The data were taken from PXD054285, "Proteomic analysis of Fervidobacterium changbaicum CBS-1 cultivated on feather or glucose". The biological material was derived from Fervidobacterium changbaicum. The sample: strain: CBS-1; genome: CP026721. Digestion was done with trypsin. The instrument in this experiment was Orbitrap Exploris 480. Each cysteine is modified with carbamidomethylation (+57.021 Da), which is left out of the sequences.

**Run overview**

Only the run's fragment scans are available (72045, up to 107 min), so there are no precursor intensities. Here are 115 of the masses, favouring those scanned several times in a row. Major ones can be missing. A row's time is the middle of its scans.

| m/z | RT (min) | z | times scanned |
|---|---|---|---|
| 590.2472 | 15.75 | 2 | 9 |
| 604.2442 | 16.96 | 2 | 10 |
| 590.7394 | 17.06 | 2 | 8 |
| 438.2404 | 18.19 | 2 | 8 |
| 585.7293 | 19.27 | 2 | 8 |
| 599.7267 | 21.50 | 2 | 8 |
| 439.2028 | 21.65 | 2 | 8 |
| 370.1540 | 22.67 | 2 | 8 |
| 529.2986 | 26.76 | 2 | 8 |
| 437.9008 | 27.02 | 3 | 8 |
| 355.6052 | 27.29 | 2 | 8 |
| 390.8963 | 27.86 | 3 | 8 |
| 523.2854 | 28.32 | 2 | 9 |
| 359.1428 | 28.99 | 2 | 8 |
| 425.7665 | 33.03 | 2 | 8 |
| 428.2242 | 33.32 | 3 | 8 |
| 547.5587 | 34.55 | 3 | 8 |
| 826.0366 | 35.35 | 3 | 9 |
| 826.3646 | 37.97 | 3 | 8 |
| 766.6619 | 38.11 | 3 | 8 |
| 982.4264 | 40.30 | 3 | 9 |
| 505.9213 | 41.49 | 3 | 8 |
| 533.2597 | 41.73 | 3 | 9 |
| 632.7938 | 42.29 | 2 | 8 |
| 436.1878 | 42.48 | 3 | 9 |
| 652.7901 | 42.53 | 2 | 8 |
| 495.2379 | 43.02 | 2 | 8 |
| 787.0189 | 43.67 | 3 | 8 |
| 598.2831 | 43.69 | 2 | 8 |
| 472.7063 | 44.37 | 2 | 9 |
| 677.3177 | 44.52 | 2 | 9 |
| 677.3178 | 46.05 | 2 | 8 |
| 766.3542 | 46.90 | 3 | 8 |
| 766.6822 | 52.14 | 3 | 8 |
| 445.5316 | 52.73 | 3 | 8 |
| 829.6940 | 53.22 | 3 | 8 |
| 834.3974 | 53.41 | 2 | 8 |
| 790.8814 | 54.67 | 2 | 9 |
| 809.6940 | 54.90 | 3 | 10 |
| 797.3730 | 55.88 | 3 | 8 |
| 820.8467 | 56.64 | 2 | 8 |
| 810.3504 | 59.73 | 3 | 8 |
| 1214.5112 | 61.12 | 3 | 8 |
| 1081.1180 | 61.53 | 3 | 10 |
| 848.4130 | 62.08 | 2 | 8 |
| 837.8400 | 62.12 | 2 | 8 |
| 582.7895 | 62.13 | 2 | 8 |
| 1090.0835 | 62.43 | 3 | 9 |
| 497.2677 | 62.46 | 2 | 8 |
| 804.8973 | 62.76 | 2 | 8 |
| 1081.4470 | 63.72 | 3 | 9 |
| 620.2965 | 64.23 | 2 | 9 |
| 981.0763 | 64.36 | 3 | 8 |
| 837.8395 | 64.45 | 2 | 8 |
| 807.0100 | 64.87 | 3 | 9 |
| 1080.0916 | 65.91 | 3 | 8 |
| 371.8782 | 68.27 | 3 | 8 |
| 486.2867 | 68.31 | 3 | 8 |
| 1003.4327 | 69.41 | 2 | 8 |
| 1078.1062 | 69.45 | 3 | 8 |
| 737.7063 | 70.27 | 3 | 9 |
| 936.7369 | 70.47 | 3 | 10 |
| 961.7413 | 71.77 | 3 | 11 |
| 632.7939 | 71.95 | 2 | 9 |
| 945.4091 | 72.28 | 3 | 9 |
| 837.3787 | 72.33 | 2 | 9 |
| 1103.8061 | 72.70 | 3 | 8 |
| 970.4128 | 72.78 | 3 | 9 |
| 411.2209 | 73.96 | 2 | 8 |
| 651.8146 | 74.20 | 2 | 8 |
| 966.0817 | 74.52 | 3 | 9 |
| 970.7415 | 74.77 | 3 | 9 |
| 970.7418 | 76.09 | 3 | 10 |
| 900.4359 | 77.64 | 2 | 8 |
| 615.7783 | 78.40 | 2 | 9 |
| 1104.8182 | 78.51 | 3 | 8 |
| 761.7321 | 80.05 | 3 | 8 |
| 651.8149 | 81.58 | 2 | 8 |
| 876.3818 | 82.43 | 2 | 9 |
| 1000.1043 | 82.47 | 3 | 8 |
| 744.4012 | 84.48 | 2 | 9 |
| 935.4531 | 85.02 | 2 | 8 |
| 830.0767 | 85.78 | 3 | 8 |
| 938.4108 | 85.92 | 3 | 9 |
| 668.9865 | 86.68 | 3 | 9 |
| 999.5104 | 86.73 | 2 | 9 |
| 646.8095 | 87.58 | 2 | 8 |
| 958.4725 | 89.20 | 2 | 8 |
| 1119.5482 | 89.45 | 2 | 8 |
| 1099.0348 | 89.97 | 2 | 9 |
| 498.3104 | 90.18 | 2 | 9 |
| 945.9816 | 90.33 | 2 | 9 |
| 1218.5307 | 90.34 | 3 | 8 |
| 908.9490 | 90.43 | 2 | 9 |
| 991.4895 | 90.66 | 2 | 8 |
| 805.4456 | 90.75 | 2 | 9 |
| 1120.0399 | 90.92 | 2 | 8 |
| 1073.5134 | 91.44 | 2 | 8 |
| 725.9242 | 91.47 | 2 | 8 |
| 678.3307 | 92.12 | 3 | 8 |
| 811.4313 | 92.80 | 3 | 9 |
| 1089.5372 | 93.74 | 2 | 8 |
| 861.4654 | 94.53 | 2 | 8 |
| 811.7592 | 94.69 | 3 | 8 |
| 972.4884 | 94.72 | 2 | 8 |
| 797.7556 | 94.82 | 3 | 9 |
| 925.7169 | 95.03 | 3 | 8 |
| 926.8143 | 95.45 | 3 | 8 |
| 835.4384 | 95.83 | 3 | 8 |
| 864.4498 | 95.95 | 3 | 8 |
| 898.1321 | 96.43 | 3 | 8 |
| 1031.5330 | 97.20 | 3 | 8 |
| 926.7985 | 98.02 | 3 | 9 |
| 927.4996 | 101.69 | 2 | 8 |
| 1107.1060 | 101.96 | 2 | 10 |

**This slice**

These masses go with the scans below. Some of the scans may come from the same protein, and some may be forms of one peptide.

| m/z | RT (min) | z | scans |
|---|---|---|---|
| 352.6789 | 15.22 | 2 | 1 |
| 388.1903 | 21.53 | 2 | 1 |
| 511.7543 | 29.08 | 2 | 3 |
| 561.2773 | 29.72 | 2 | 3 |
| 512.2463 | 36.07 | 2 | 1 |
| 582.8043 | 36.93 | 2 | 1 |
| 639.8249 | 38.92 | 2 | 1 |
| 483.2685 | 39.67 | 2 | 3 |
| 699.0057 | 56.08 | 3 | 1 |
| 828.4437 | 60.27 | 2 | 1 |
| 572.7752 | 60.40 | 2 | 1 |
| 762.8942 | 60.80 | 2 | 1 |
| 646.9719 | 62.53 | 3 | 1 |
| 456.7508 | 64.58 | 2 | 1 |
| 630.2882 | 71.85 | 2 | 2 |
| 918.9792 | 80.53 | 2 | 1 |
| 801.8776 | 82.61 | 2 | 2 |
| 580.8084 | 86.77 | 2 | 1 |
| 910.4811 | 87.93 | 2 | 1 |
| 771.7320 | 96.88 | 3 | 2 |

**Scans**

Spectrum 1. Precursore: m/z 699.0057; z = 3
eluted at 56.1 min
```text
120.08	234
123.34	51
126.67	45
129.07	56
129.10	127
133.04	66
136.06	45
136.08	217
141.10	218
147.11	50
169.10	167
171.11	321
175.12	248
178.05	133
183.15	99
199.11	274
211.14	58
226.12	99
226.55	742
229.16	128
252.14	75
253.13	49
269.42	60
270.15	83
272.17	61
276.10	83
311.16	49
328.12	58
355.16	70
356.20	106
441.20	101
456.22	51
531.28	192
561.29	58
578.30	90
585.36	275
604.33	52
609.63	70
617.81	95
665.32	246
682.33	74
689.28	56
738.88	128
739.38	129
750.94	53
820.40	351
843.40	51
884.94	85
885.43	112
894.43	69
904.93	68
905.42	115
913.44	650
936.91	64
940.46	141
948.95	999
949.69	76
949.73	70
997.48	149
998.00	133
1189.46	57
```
Proposed peptide: TPAGEYLENKWSDICRR (confidence 99%)
From: Vitamin B12-dependent ribonucleotide reductase (CBS1_01785, A0ABX5QQ49)
Peak annotations:
- y1, 175.12
- y4, 604.33
- y9++, 617.81
- y10++, 682.33
- y11++, 738.88
- y12++, 820.40
- y13++, 884.94
- y14++, 913.44
- y15++, 948.95
- y16++, 997.48
- y16+++, 665.32
- b2, 199.11
- b3, 270.15
- b5, 456.22
- y14-NH3++, 904.93
- y15-NH3++, 940.46
- b3-H2O, 252.14
- b8-H2O, 843.40
- a2, 171.11
- int. AG, 129.07
- int. PA-CO, 141.10
- int. PA, 169.10
- int. PAG, 226.12
- int. PAGE, 355.16
- imm C(cam), 133.04
- imm Y, 136.08
- y11++ 13C, 739.38

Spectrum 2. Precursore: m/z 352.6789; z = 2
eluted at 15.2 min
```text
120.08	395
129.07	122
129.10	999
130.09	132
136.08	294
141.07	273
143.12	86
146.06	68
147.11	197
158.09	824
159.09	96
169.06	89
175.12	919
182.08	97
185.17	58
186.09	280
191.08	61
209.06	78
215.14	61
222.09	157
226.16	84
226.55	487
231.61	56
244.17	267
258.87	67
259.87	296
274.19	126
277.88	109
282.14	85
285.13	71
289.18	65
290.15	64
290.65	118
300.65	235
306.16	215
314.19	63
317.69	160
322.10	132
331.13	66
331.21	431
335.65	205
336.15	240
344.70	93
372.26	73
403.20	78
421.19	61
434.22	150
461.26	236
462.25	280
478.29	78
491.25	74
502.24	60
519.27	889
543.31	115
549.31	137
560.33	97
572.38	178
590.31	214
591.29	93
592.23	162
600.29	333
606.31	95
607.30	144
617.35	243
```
Proposed peptide: NAGMGVR (confidence 99%)
From: Vitamin B12-dependent ribonucleotide reductase (CBS1_01785, A0ABX5QQ49)
Peak annotations:
- y1, 175.12
- y2, 274.19
- y3, 331.21
- y4, 462.25
- y5, 519.27
- y6, 590.31
- b2, 186.09
- y3-NH3, 314.19
- y5-NH3, 502.24
- b2-NH3, 169.06
- a2, 158.09

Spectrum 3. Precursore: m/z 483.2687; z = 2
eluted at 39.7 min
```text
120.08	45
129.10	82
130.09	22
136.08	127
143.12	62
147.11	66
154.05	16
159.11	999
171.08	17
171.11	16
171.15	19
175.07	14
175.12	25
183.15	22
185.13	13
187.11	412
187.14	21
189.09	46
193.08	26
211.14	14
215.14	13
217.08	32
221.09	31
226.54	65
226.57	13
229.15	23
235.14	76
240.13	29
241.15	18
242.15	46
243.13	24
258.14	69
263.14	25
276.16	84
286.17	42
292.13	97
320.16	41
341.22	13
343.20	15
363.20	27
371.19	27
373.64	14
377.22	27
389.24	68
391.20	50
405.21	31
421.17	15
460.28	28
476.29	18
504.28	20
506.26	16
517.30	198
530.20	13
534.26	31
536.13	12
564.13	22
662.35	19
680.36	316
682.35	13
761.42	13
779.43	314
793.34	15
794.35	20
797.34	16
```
Proposed peptide: SVVYGALEK (confidence 99%)
From: Vitamin B12-dependent ribonucleotide reductase (CBS1_01785, A0ABX5QQ49)
Peak annotations:
- y1, 147.11
- y2, 276.16
- y3, 389.24
- y4, 460.28
- y5, 517.30
- y6, 680.36
- y7, 779.43
- b2, 187.11
- b3, 286.17
- b5, 506.26
- y1-H2O, 129.10
- y1-NH3, 130.09
- y2-H2O, 258.14
- y6-H2O, 662.35
- y7-H2O, 761.42
- a2, 159.11
- int. AL, 185.13
- int. LE-CO, 215.14
- int. YG, 221.09
- int. VY-CO, 235.14
- int. GAL, 242.15
- int. LE, 243.13
- int. VY, 263.14
- int. YGA, 292.13
- int. VYG, 320.16
- int. GALE, 371.19
- int. VYGA, 391.20
- int. YGAL, 405.21
- imm Y, 136.08

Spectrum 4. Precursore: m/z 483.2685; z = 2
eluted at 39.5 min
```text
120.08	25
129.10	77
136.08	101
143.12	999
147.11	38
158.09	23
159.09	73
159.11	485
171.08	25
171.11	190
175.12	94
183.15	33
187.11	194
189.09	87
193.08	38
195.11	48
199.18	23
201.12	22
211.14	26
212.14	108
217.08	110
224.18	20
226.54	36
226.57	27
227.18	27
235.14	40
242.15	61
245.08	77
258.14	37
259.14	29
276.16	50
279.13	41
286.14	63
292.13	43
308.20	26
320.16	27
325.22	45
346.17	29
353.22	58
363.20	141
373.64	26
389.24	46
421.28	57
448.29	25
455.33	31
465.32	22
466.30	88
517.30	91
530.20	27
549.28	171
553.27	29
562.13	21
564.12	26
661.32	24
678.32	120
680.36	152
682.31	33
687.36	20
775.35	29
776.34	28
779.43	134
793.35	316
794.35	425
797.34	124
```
Same precursor as scan 3 and at about the same time. Recurring here: scan 3's b2, y1, y3, y5, y6 and y7.
Proposed peptide: SVVYGALEK (confidence 99%)
From: Vitamin B12-dependent ribonucleotide reductase (CBS1_01785, A0ABX5QQ49)
Peak annotations:
- y1, 147.11
- y3, 389.24
- y5, 517.30
- y6, 680.36
- y7, 779.43
- b2, 187.11
- y1-H2O, 129.10
- y2-H2O, 258.14
- a2, 159.11
- int. GAL, 242.15
- int. YGA, 292.13
- int. VYG, 320.16
- imm Y, 136.08

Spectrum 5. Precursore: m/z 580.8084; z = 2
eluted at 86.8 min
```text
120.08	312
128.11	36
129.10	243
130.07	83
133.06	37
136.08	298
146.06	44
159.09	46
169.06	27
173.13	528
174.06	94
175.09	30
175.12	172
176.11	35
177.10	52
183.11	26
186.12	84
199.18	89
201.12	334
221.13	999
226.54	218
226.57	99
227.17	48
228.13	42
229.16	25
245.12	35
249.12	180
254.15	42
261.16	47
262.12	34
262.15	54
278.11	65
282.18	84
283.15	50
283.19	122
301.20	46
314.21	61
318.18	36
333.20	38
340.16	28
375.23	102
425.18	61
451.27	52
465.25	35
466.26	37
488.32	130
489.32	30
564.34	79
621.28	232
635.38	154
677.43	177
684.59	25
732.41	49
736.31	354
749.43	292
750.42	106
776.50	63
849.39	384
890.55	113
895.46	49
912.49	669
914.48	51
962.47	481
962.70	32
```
Proposed peptide: TFYNFLLSR (confidence 99%)
From: Vitamin B12-dependent ribonucleotide reductase (CBS1_01785, A0ABX5QQ49)
Peak annotations:
- y1, 175.12
- y2, 262.15
- y3, 375.23
- y4, 488.32
- y5, 635.38
- y6, 749.43
- y7, 912.49
- b2, 249.12
- y2-NH3, 245.12
- y6-NH3, 732.41
- y7-NH3, 895.46
- a2, 221.13
- int. LS-CO, 173.13
- int. LS-H2O, 183.11
- int. LL-CO, 199.18
- int. LS, 201.12
- int. LL, 227.17
- int. FL, 261.16
- int. NF, 262.12
- int. YN, 278.11
- int. LLS, 314.21
- int. FYN, 425.18
- imm F, 120.08
- imm Y, 136.08

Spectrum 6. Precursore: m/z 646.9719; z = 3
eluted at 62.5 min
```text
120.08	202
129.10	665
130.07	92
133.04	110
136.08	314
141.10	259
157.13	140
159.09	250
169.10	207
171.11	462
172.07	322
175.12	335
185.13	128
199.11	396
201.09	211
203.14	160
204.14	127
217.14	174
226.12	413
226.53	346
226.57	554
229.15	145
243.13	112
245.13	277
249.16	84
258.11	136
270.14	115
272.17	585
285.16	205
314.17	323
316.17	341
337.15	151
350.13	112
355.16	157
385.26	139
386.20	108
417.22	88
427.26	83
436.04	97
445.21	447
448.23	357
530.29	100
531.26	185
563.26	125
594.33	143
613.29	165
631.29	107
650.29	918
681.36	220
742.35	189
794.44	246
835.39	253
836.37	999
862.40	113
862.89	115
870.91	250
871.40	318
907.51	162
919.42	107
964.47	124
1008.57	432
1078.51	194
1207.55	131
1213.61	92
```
Compared with scan 1, the neutral mass is about 156.10 Da lighter. Recurring here: scan 1's b2, b3 and y1. Shifted by that mass, divided by the ion's charge: that scan's y4 to 448.23 (y3 here), y12++ to 742.35 (y11++ here), y14++ to 835.39 (y13++ here), y15++ to 870.91 (y14++ here), y16++ to 919.42 (y15++ here).
Proposed peptide: TPAGEYLENKWSDICR (confidence 99%)
From: Vitamin B12-dependent ribonucleotide reductase (CBS1_01785, A0ABX5QQ49)
Peak annotations:
- y1, 175.12
- y3, 448.23
- y4, 563.26
- y5, 650.29
- y6, 836.37
- y7, 964.47
- y8, 1078.51
- y9, 1207.55
- y11++, 742.35
- y13++, 835.39
- y14++, 870.91
- y15++, 919.42
- y15+++, 613.29
- b2, 199.11
- b3, 270.14
- a2, 171.11
- int. PAG, 226.12
- int. AGE, 258.11
- int. GEY, 350.13
- int. PAGE, 355.16
- imm C(cam), 133.04
- imm Y, 136.08
- imm W, 159.09
- y14++ 13C, 871.40

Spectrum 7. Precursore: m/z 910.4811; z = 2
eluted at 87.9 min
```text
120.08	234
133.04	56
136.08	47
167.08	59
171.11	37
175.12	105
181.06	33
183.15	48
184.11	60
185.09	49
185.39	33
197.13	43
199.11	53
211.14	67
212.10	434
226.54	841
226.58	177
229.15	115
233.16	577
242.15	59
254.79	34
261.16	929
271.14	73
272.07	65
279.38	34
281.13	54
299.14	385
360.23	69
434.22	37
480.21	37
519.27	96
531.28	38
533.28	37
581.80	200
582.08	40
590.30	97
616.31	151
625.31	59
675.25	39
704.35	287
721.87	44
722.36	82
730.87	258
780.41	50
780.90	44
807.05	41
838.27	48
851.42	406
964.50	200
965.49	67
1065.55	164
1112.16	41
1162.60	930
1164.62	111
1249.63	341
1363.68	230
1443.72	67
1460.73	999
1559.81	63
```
Against scan 2, this peptide measures about 1115.60 Da heavier. Recurring here: scan 2's y1, y5 and y6.
Proposed peptide: IFVPNSPTLFNAGMGVR (confidence 99%)
From: Vitamin B12-dependent ribonucleotide reductase (CBS1_01785, A0ABX5QQ49)
Peak annotations:
- y1, 175.12
- y5, 519.27
- y6, 590.30
- y7, 704.35
- y8, 851.42
- y9, 964.50
- y10, 1065.55
- y10++, 533.28
- y11, 1162.60
- y11++, 581.80
- y12, 1249.63
- y13, 1363.68
- y14, 1460.73
- y14++, 730.87
- y15, 1559.81
- b2, 261.16
- b3, 360.23
- y12-H2O++, 616.31
- y14-H2O++, 721.87
- y14-NH3++, 722.36
- a2, 233.16
- int. SP-H2O, 167.08
- int. PT-CO, 171.11
- int. PN-CO, 184.11
- int. SP, 185.09
- int. VP, 197.13
- int. PT, 199.11
- int. PN, 212.10
- int. PNS-H2O, 281.13
- int. PNS, 299.14
- imm F, 120.08

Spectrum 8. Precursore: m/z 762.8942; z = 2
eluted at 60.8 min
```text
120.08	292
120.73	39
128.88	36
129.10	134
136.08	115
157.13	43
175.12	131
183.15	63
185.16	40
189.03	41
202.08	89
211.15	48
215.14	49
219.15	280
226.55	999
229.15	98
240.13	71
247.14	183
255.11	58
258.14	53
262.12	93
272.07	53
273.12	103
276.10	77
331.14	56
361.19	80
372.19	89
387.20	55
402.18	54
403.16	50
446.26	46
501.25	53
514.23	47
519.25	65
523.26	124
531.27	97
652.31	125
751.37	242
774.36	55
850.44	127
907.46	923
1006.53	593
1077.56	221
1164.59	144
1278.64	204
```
Proposed peptide: VFNSAVGVVEQGYR (confidence 99%)
From: Vitamin B12-dependent ribonucleotide reductase (CBS1_01785, A0ABX5QQ49)
Peak annotations:
- y1, 175.12
- y4, 523.26
- y5, 652.31
- y6, 751.37
- y7, 850.44
- y8, 907.46
- y9, 1006.53
- y10, 1077.56
- y11, 1164.59
- y12, 1278.64
- b2, 247.14
- b3, 361.19
- b5, 519.25
- b5-H2O, 501.25
- a2, 219.15
- int. NS, 202.08
- int. SAV-H2O, 240.13
- int. NSA-H2O, 255.11
- int. SAV, 258.14
- int. FN, 262.12
- int. NSA, 273.12
- int. NSAV, 372.19
- imm F, 120.08
- imm Y, 136.08

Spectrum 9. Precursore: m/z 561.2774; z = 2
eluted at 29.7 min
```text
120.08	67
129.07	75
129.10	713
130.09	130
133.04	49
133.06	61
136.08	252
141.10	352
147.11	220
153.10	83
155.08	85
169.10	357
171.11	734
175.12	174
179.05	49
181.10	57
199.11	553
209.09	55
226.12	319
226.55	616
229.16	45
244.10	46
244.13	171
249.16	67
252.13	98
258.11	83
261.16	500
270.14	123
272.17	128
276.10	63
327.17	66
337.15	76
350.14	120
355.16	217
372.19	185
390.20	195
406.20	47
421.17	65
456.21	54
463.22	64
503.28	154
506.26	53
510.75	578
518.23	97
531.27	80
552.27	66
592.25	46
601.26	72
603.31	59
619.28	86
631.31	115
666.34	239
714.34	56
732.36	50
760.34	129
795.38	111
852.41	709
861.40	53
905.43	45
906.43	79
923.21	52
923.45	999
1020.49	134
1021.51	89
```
Relative to scan 6, the neutral mass is about 817.35 Da lighter. The peaks in common include that scan's b2 and b3. Shifted by that mass, divided by the ion's charge: scan 6's y7 to 147.11 (y1 here), y8 to 261.16 (y2 here), y9 to 390.20 (y3 here), y15++ to 510.75 (y9++ here).
Proposed peptide: TPAGEYLENK (confidence 99%)
From: Vitamin B12-dependent ribonucleotide reductase (CBS1_01785, A0ABX5QQ49)
Peak annotations:
- y1, 147.11
- y2, 261.16
- y3, 390.20
- y4, 503.28
- y5, 666.34
- y6, 795.38
- y7, 852.41
- y8, 923.45
- y9, 1020.49
- y9++, 510.75
- b2, 199.11
- b3, 270.14
- b4, 327.17
- b5, 456.21
- b6, 619.28
- b7, 732.36
- b8, 861.40
- y1-H2O, 129.10
- y1-NH3, 130.09
- y2-NH3, 244.13
- y3-H2O, 372.19
- y8-H2O, 905.43
- y8-NH3, 906.43
- b2-H2O, 181.10
- b3-H2O, 252.13
- b6-H2O, 601.26
- b7-H2O, 714.34
- a2, 171.11
- precursor-H2O++, 552.27
- int. AG, 129.07
- int. PA-CO, 141.10
- int. PA, 169.10
- int. PAG, 226.12
- int. AGE, 258.11
- int. GEY, 350.14
- int. PAGE, 355.16
- int. AGEY, 421.17
- int. PAGEY, 518.23
- int. PAGEYL, 631.31
- imm Y, 136.08

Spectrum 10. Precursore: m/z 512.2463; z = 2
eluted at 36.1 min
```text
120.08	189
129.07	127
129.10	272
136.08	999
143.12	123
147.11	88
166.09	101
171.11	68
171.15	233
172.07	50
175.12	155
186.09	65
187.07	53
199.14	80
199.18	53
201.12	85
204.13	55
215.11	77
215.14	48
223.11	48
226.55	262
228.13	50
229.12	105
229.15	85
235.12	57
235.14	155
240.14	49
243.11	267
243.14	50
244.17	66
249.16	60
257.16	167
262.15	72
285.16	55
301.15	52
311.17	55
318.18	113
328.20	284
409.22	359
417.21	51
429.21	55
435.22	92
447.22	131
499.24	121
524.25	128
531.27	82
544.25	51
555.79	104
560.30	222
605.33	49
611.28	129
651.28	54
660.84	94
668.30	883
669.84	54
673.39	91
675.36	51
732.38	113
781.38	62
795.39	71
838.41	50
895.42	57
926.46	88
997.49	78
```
Proposed peptide: AGGGIGSN[Deamidated]FSR (confidence 99%)
From: Vitamin B12-dependent ribonucleotide reductase (CBS1_01785, A0ABX5QQ49)
Peak annotations:
- y1, 175.12
- y2, 262.15
- y3, 409.22
- y4, 524.25
- y5, 611.28
- y6, 668.30
- y7, 781.38
- y8, 838.41
- y9, 895.42
- b2, 129.07
- b3, 186.09
- b4, 243.11
- y6-NH3, 651.28
- a4, 215.11
- int. GGG, 172.07
- int. GGI, 228.13
- int. GGGI, 285.16
- imm F, 120.08

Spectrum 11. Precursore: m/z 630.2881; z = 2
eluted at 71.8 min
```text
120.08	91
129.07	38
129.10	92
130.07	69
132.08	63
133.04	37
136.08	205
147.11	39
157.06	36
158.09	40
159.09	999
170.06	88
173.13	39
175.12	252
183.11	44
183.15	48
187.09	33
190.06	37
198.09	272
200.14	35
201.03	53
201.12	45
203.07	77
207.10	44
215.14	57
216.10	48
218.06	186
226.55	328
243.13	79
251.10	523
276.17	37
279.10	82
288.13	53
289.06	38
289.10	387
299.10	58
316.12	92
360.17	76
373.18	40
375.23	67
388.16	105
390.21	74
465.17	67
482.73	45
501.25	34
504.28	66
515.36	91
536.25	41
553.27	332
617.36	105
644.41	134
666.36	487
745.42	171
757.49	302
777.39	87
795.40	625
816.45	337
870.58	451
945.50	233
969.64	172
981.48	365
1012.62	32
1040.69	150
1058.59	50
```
Proposed peptide: DYWEIYNTR (confidence 99%)
From: Vitamin B12-dependent ribonucleotide reductase (CBS1_01785, A0ABX5QQ49)
Peak annotations:
- y1, 175.12
- y2, 276.17
- y3, 390.21
- y4, 553.27
- y5, 666.36
- y6, 795.40
- y7, 981.48
- b2, 279.10
- b3, 465.17
- y1-NH3, 158.09
- y3-NH3, 373.18
- y4-NH3, 536.25
- y6-H2O, 777.39
- y7-NH3++, 482.73
- a2, 251.10
- int. EI-CO, 215.14
- int. EI, 243.13
- imm Y, 136.08
- imm W, 159.09

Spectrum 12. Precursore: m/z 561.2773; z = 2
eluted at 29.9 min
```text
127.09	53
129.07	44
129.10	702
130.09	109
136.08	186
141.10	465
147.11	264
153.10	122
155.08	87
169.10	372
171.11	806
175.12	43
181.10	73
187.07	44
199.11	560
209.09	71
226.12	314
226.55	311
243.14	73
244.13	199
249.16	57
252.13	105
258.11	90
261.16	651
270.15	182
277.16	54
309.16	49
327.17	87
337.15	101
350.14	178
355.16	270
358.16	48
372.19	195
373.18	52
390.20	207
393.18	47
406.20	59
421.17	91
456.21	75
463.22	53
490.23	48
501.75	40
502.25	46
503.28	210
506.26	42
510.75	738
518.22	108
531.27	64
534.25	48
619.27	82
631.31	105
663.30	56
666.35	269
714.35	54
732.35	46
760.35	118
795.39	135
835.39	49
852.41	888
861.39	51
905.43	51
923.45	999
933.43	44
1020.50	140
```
Same precursor as scan 9 and at about the same time. Shared peaks include scan 9's y3, y4, y5, y6, y7, y8, y9 and y9++.
Proposed peptide: TPAGEYLENK (confidence 99%)
From: Vitamin B12-dependent ribonucleotide reductase (CBS1_01785, A0ABX5QQ49)
Peak annotations:
- y1, 147.11
- y2, 261.16
- y3, 390.20
- y4, 503.28
- y5, 666.35
- y6, 795.39
- y7, 852.41
- y8, 923.45
- y9, 1020.50
- y9++, 510.75
- b2, 199.11
- b3, 270.15
- b4, 327.17
- b5, 456.21
- b6, 619.27
- b7, 732.35
- b8, 861.39
- y1-H2O, 129.10
- y1-NH3, 130.09
- y2-NH3, 244.13
- y3-H2O, 372.19
- y3-NH3, 373.18
- y7-NH3, 835.39
- y8-H2O, 905.43
- y9-H2O++, 501.75
- b2-H2O, 181.10
- b3-H2O, 252.13
- b4-H2O, 309.16
- b7-H2O, 714.35
- a2, 171.11
- int. AG, 129.07
- int. PA-CO, 141.10
- int. PA, 169.10
- int. GE, 187.07
- int. PAG, 226.12
- int. YL-CO, 249.16
- int. AGE, 258.11
- int. YL, 277.16
- int. GEY, 350.14
- int. PAGE, 355.16
- int. EYL, 406.20
- int. AGEY, 421.17
- int. GEYL, 463.22
- int. PAGEY, 518.22
- int. PAGEYL, 631.31
- imm Y, 136.08

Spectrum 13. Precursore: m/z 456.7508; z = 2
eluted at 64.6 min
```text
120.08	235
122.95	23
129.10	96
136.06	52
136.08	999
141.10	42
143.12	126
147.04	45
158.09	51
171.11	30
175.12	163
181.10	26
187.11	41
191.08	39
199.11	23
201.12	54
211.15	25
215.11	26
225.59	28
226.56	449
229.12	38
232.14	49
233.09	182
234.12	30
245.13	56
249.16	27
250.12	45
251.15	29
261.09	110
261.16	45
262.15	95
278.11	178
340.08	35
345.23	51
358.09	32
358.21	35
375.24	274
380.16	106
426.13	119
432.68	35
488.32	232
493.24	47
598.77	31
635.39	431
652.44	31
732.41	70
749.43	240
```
Relative to scan 5, this peptide measures about 248.12 Da lighter. The peaks in common include that scan's y1, y2, y3, y4, y5 and y6.
Proposed peptide: YNFLLSR (confidence 99%)
From: Vitamin B12-dependent ribonucleotide reductase (CBS1_01785, A0ABX5QQ49)
Peak annotations:
- y1, 175.12
- y2, 262.15
- y3, 375.24
- y4, 488.32
- y5, 635.39
- y6, 749.43
- b2, 278.11
- y1-NH3, 158.09
- y2-NH3, 245.13
- y3-NH3, 358.21
- y6-NH3, 732.41
- b2-NH3, 261.09
- a2, 250.12
- int. LS, 201.12
- int. FL, 261.16
- imm F, 120.08
- imm Y, 136.08

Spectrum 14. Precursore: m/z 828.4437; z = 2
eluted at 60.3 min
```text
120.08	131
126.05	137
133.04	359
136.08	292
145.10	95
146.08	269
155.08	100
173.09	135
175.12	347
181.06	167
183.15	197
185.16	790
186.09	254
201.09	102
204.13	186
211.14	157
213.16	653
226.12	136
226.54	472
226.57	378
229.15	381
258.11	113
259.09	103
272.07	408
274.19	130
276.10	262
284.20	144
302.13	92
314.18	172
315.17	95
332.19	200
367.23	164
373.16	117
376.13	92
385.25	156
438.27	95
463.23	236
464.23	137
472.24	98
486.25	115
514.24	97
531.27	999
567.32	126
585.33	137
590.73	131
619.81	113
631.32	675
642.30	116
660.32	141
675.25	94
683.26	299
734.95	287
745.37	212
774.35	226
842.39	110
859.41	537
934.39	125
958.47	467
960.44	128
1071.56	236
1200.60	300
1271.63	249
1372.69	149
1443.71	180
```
Proposed peptide: VIATAELVNNPAMQGK (confidence 99%)
From: Vitamin B12-dependent ribonucleotide reductase (CBS1_01785, A0ABX5QQ49)
Peak annotations:
- y2, 204.13
- y3, 332.19
- y4, 463.23
- y6, 631.32
- y7, 745.37
- y8, 859.41
- y9, 958.47
- y10, 1071.56
- y11, 1200.60
- y12, 1271.63
- y13, 1372.69
- y14, 1443.71
- b2, 213.16
- b3, 284.20
- b4, 385.25
- b6, 585.33
- y3-NH3, 315.17
- y8-NH3, 842.39
- b4-H2O, 367.23
- b5-H2O, 438.27
- b6-H2O, 567.32
- a2, 185.16
- int. AT-CO, 145.10
- int. AT-H2O, 155.08
- int. AT, 173.09
- int. QG, 186.09
- int. AE, 201.09
- int. TAE, 302.13

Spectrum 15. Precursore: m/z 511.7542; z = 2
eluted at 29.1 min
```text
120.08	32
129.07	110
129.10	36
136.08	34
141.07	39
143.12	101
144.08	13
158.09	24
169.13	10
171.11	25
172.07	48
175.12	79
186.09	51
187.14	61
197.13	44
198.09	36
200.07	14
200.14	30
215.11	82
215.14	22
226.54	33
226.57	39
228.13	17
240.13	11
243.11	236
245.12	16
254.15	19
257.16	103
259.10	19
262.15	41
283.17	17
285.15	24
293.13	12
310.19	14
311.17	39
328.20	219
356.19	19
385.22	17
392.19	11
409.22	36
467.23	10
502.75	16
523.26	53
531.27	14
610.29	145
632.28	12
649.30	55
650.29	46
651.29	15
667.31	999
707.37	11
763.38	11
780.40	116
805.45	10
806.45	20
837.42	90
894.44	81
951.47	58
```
Compared with scan 10, this peptide measures about 0.98 Da lighter. Recurring here: that scan's b2, b3, b4, y1, y2 and y3. Moved by the same mass: scan 10's y4 to 523.26, y5 to 610.29, y6 to 667.31, y7 to 780.40, y8 to 837.42.
Proposed peptide: AGGGIGSNFSR (confidence 99%)
From: Vitamin B12-dependent ribonucleotide reductase (CBS1_01785, A0ABX5QQ49)
Peak annotations:
- y1, 175.12
- y2, 262.15
- y3, 409.22
- y4, 523.26
- y5, 610.29
- y6, 667.31
- y7, 780.40
- y8, 837.42
- y9, 894.44
- y10, 951.47
- b2, 129.07
- b3, 186.09
- b4, 243.11
- b5, 356.19
- y2-NH3, 245.12
- y3-NH3, 392.19
- y6-H2O, 649.30
- y6-NH3, 650.29
- y7-NH3, 763.38
- y10-H2O++, 467.23
- a3, 158.09
- a4, 215.11
- a5, 328.20
- precursor-H2O++, 502.75
- int. GI-CO, 143.12
- int. GI, 171.11
- int. GGG, 172.07
- int. GGI, 228.13
- int. GSN, 259.10
- int. GGGI, 285.15
- imm F, 120.08

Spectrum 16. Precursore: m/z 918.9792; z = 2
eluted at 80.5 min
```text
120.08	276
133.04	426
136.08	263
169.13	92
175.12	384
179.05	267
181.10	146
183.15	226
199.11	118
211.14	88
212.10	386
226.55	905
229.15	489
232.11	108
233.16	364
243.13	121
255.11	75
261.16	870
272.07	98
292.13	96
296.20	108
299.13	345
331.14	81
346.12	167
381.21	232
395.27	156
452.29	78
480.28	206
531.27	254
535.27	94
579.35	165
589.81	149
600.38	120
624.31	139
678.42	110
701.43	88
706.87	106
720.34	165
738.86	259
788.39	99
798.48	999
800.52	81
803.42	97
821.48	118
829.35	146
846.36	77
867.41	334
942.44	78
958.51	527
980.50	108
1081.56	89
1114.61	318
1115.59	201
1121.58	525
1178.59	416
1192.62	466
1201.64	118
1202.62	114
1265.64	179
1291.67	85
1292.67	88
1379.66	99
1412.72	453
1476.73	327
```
Proposed peptide: IFVPNSPTLFNAGM[Oxidation]GVR isolated at M+1 (confidence 99%)
From: Vitamin B12-dependent ribonucleotide reductase (CBS1_01785, A0ABX5QQ49)
Peak annotations:
- y1, 175.12
- y5, 535.27
- y7, 720.34
- y8, 867.41
- y9, 980.50
- y10, 1081.56
- y11, 1178.59
- y11++, 589.81
- y12, 1265.64
- y13, 1379.66
- y14, 1476.73
- y14++, 738.86
- y15++, 788.39
- b2, 261.16
- y8-CH4SO, 803.42
- y11-CH4SO, 1114.61
- y12-CH4SO, 1201.64
- y12-H2O++, 624.31
- y14-CH4SO, 1412.72
- a2, 233.16
- int. PNS, 299.13
- imm F, 120.08

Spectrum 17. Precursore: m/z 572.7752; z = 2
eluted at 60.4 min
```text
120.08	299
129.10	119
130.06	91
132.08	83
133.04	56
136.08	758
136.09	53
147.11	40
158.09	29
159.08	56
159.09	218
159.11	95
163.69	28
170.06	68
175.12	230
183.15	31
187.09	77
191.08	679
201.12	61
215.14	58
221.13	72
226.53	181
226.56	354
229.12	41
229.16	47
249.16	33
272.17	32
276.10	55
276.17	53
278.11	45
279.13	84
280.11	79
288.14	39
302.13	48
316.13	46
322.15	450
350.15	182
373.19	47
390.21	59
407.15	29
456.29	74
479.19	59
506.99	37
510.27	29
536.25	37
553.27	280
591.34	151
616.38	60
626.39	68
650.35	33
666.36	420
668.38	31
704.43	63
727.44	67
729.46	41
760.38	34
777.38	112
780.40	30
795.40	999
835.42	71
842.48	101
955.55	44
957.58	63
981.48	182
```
Relative to scan 11, the neutral mass is about 115.03 Da lighter. Recurring here: that scan's y1, y2, y3, y4, y5, y6 and y7. Moved by the same mass: scan 11's b3 to 350.15 (b2 here).
Proposed peptide: YWEIYNTR (confidence 99%)
From: Vitamin B12-dependent ribonucleotide reductase (CBS1_01785, A0ABX5QQ49)
Peak annotations:
- y1, 175.12
- y2, 276.17
- y3, 390.21
- y4, 553.27
- y5, 666.36
- y6, 795.40
- y7, 981.48
- b2, 350.15
- b3, 479.19
- y1-NH3, 158.09
- y3-NH3, 373.19
- y4-NH3, 536.25
- y6-H2O, 777.38
- a2, 322.15
- int. YN, 278.11
- int. WE-CO, 288.14
- int. WE, 316.13
- imm Y, 136.08
- imm W, 159.09

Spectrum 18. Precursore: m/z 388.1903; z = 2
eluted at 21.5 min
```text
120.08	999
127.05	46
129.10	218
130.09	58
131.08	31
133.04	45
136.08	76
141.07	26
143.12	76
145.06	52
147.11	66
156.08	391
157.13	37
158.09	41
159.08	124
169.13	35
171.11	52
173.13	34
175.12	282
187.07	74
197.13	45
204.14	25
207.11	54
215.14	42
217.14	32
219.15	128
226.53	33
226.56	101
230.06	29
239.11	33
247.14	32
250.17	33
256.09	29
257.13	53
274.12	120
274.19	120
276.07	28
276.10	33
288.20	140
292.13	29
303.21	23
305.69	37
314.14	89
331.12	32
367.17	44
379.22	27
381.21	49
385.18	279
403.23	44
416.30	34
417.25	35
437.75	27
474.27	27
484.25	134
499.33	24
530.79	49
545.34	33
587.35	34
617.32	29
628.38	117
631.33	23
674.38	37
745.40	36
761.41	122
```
Proposed peptide: GSFVAGTH (confidence 99%)
From: Vitamin B12-dependent ribonucleotide reductase (CBS1_01785, A0ABX5QQ49)
Peak annotations:
- y1, 156.08
- y2, 257.13
- y3, 314.14
- y4, 385.18
- y5, 484.25
- b2, 145.06
- b3, 292.13
- y2-H2O, 239.11
- y4-H2O, 367.17
- b2-H2O, 127.05
- b3-H2O, 274.12
- int. GT-CO, 131.08
- int. GT-H2O, 141.07
- int. VA-CO, 143.12
- int. GT, 159.08
- int. VA, 171.11
- int. FV-CO, 219.15
- int. FV, 247.14
- imm F, 120.08

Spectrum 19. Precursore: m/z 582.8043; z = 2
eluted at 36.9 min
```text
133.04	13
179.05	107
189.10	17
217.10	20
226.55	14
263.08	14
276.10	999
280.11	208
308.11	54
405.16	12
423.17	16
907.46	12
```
Proposed peptide: SAVGVVEQGYR (confidence 60%)
From: Vitamin B12-dependent ribonucleotide reductase (CBS1_01785, A0ABX5QQ49), if the peptide is right
Peak annotations:
- y8, 907.46

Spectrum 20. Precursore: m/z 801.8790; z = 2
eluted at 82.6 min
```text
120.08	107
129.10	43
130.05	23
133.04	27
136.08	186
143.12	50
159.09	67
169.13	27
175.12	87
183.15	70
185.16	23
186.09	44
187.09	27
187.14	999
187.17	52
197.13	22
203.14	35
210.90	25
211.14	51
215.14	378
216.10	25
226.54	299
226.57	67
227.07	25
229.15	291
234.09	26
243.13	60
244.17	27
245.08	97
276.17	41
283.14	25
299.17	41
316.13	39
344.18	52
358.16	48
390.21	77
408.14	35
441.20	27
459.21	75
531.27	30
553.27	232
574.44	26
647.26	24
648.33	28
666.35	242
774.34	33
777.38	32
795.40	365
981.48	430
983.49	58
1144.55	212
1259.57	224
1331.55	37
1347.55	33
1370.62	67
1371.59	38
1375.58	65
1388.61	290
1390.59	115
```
Compared with scan 11, the neutral mass is about 343.18 Da heavier. Recurring here: scan 11's y1, y2, y3, y4, y5, y6 and y7.
Proposed peptide: TLEDYWEIYNTR (confidence 99%)
From: Vitamin B12-dependent ribonucleotide reductase (CBS1_01785, A0ABX5QQ49)
Peak annotations:
- y1, 175.12
- y2, 276.17
- y3, 390.21
- y4, 553.27
- y5, 666.35
- y6, 795.40
- y7, 981.48
- y8, 1144.55
- y9, 1259.57
- y10, 1388.61
- b2, 215.14
- b3, 344.18
- b4, 459.21
- y10-NH3, 1371.59
- b2-H2O, 197.13
- b4-H2O, 441.20
- a2, 187.14
- int. NT, 216.10
- int. ED-H2O, 227.07
- int. LE, 243.13
- int. ED, 245.08
- int. WE, 316.13
- int. LED, 358.16
- int. EDY, 408.14
- imm Y, 136.08
- imm W, 159.09

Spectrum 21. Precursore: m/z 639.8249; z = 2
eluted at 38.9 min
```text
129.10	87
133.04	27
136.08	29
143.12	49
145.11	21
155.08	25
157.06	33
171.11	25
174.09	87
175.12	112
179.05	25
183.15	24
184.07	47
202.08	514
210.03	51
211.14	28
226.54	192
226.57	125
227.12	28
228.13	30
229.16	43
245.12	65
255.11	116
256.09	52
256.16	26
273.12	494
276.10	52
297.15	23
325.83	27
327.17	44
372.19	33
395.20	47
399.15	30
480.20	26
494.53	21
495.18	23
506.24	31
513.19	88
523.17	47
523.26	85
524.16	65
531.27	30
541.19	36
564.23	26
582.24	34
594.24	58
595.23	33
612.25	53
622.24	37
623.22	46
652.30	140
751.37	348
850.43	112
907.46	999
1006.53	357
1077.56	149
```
Relative to scan 8, this peptide measures about 246.14 Da lighter. Shared peaks include scan 8's y1, y4, y5, y6, y7, y8, y9 and y10. Shifted by that mass: that scan's b5 to 273.12 (b3 here).
Proposed peptide: NSAVGVVEQGYR (confidence 99%)
From: Vitamin B12-dependent ribonucleotide reductase (CBS1_01785, A0ABX5QQ49)
Peak annotations:
- y1, 175.12
- y3, 395.20
- y4, 523.26
- y5, 652.30
- y6, 751.37
- y7, 850.43
- y8, 907.46
- y9, 1006.53
- y10, 1077.56
- b2, 202.08
- b3, 273.12
- b4, 372.19
- y4-NH3, 506.24
- b2-H2O, 184.07
- b3-H2O, 255.11
- b3-NH3, 256.09
- a2, 174.09
- a3, 245.12
- int. AV-CO, 143.12
- int. AV, 171.11
- int. AVG, 228.13
- int. VGV, 256.16
- imm Y, 136.08

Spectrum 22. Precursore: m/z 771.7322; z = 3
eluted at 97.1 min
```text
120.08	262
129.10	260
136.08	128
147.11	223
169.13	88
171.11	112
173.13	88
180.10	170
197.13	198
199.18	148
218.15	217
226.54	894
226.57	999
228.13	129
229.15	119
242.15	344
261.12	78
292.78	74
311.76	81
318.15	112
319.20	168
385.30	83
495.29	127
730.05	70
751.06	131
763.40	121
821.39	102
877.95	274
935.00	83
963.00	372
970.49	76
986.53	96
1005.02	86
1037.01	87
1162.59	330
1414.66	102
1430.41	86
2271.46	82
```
Proposed peptide: GALM[Oxidation]GILNIDHPDIEEFITAK (confidence 90%)
From: Vitamin B12-dependent ribonucleotide reductase (CBS1_01785, A0ABX5QQ49)
Peak annotations:
- y1, 147.11
- y2, 218.15
- y3, 319.20
- y10, 1162.59
- y15++, 877.95
- y17++, 963.00
- b3, 242.15
- y1-H2O, 129.10
- b6-CH4SO, 495.29
- int. LM[Oxidation]G, 318.15
- imm F, 120.08

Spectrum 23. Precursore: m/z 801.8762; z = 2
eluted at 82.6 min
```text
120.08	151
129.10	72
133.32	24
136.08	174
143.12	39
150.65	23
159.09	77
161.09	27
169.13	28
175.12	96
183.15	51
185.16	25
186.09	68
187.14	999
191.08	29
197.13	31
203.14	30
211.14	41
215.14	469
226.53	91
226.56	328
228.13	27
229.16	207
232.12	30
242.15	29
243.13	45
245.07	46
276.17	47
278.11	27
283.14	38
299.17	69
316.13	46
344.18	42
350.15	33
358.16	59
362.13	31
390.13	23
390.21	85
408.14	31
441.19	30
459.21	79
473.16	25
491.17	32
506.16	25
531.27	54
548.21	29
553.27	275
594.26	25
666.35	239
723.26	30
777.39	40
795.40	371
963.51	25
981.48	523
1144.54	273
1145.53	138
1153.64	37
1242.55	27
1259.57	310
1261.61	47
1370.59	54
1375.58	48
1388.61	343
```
The same precursor as scan 20 and at about the same time. Shared peaks include that scan's y3, y4, y5, y6, y7, y8, y9 and y10.
Proposed peptide: TLEDYWEIYNTR (confidence 99%)
From: Vitamin B12-dependent ribonucleotide reductase (CBS1_01785, A0ABX5QQ49)
Peak annotations:
- y1, 175.12
- y2, 276.17
- y3, 390.21
- y4, 553.27
- y5, 666.35
- y6, 795.40
- y7, 981.48
- y8, 1144.54
- y9, 1259.57
- y10, 1388.61
- b2, 215.14
- b3, 344.18
- b4, 459.21
- y6-H2O, 777.39
- y9-NH3, 1242.55
- y10-H2O, 1370.59
- b2-H2O, 197.13
- b4-H2O, 441.19
- a2, 187.14
- int. LE, 243.13
- int. ED, 245.07
- int. YN, 278.11
- int. WE, 316.13
- int. YW, 350.15
- int. LED, 358.16
- int. EDY-H2O, 390.13
- int. EDY, 408.14
- imm Y, 136.08
- imm W, 159.09

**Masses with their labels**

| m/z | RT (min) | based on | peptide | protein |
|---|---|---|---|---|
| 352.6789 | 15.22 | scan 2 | NAGMGVR | Vitamin B12-dependent ribonucleotide reductase (A0ABX5QQ49) |
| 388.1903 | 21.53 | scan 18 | GSFVAGTH | Vitamin B12-dependent ribonucleotide reductase (A0ABX5QQ49) |
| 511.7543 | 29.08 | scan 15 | AGGGIGSNFSR | Vitamin B12-dependent ribonucleotide reductase (A0ABX5QQ49) |
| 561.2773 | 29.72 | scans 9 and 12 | TPAGEYLENK | Vitamin B12-dependent ribonucleotide reductase (A0ABX5QQ49) |
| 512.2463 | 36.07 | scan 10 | AGGGIGSN[Deamidated]FSR | Vitamin B12-dependent ribonucleotide reductase (A0ABX5QQ49) |
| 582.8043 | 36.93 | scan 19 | SAVGVVEQGYR (uncertain) | Vitamin B12-dependent ribonucleotide reductase (A0ABX5QQ49), if the peptide is right |
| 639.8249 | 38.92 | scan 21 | NSAVGVVEQGYR | Vitamin B12-dependent ribonucleotide reductase (A0ABX5QQ49) |
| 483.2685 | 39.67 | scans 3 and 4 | SVVYGALEK | Vitamin B12-dependent ribonucleotide reductase (A0ABX5QQ49) |
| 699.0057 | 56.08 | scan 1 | TPAGEYLENKWSDICRR | Vitamin B12-dependent ribonucleotide reductase (A0ABX5QQ49) |
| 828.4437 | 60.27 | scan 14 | VIATAELVNNPAMQGK | Vitamin B12-dependent ribonucleotide reductase (A0ABX5QQ49) |
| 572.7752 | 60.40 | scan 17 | YWEIYNTR | Vitamin B12-dependent ribonucleotide reductase (A0ABX5QQ49) |
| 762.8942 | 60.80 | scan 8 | VFNSAVGVVEQGYR | Vitamin B12-dependent ribonucleotide reductase (A0ABX5QQ49) |
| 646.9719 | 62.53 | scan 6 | TPAGEYLENKWSDICR | Vitamin B12-dependent ribonucleotide reductase (A0ABX5QQ49) |
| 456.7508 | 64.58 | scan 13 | YNFLLSR | Vitamin B12-dependent ribonucleotide reductase (A0ABX5QQ49) |
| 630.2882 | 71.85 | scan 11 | DYWEIYNTR | Vitamin B12-dependent ribonucleotide reductase (A0ABX5QQ49) |
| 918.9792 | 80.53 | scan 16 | IFVPNSPTLFNAGM[Oxidation]GVR isolated at M+1 | Vitamin B12-dependent ribonucleotide reductase (A0ABX5QQ49) |
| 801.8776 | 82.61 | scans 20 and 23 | TLEDYWEIYNTR | Vitamin B12-dependent ribonucleotide reductase (A0ABX5QQ49) |
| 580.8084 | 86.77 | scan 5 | TFYNFLLSR | Vitamin B12-dependent ribonucleotide reductase (A0ABX5QQ49) |
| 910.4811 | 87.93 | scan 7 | IFVPNSPTLFNAGMGVR | Vitamin B12-dependent ribonucleotide reductase (A0ABX5QQ49) |
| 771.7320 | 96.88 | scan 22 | GALM[Oxidation]GILNIDHPDIEEFITAK | Vitamin B12-dependent ribonucleotide reductase (A0ABX5QQ49) |

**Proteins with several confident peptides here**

- Scans 1, 2, 3, 4, 5, 6, 7, 8, 9, 10, 11, 12, 13, 14, 15, 16, 17, 18, 20, 21, 22 and 23: 17 peptides of Vitamin B12-dependent ribonucleotide reductase (CBS1_01785, A0ABX5QQ49). These scans cover residues 2-10, 36-52, 56-71, 86-111, 123-134, 168-178, 183-190, 202-215 and 218-238 of its 844 residues. Scan 19 may belong here too.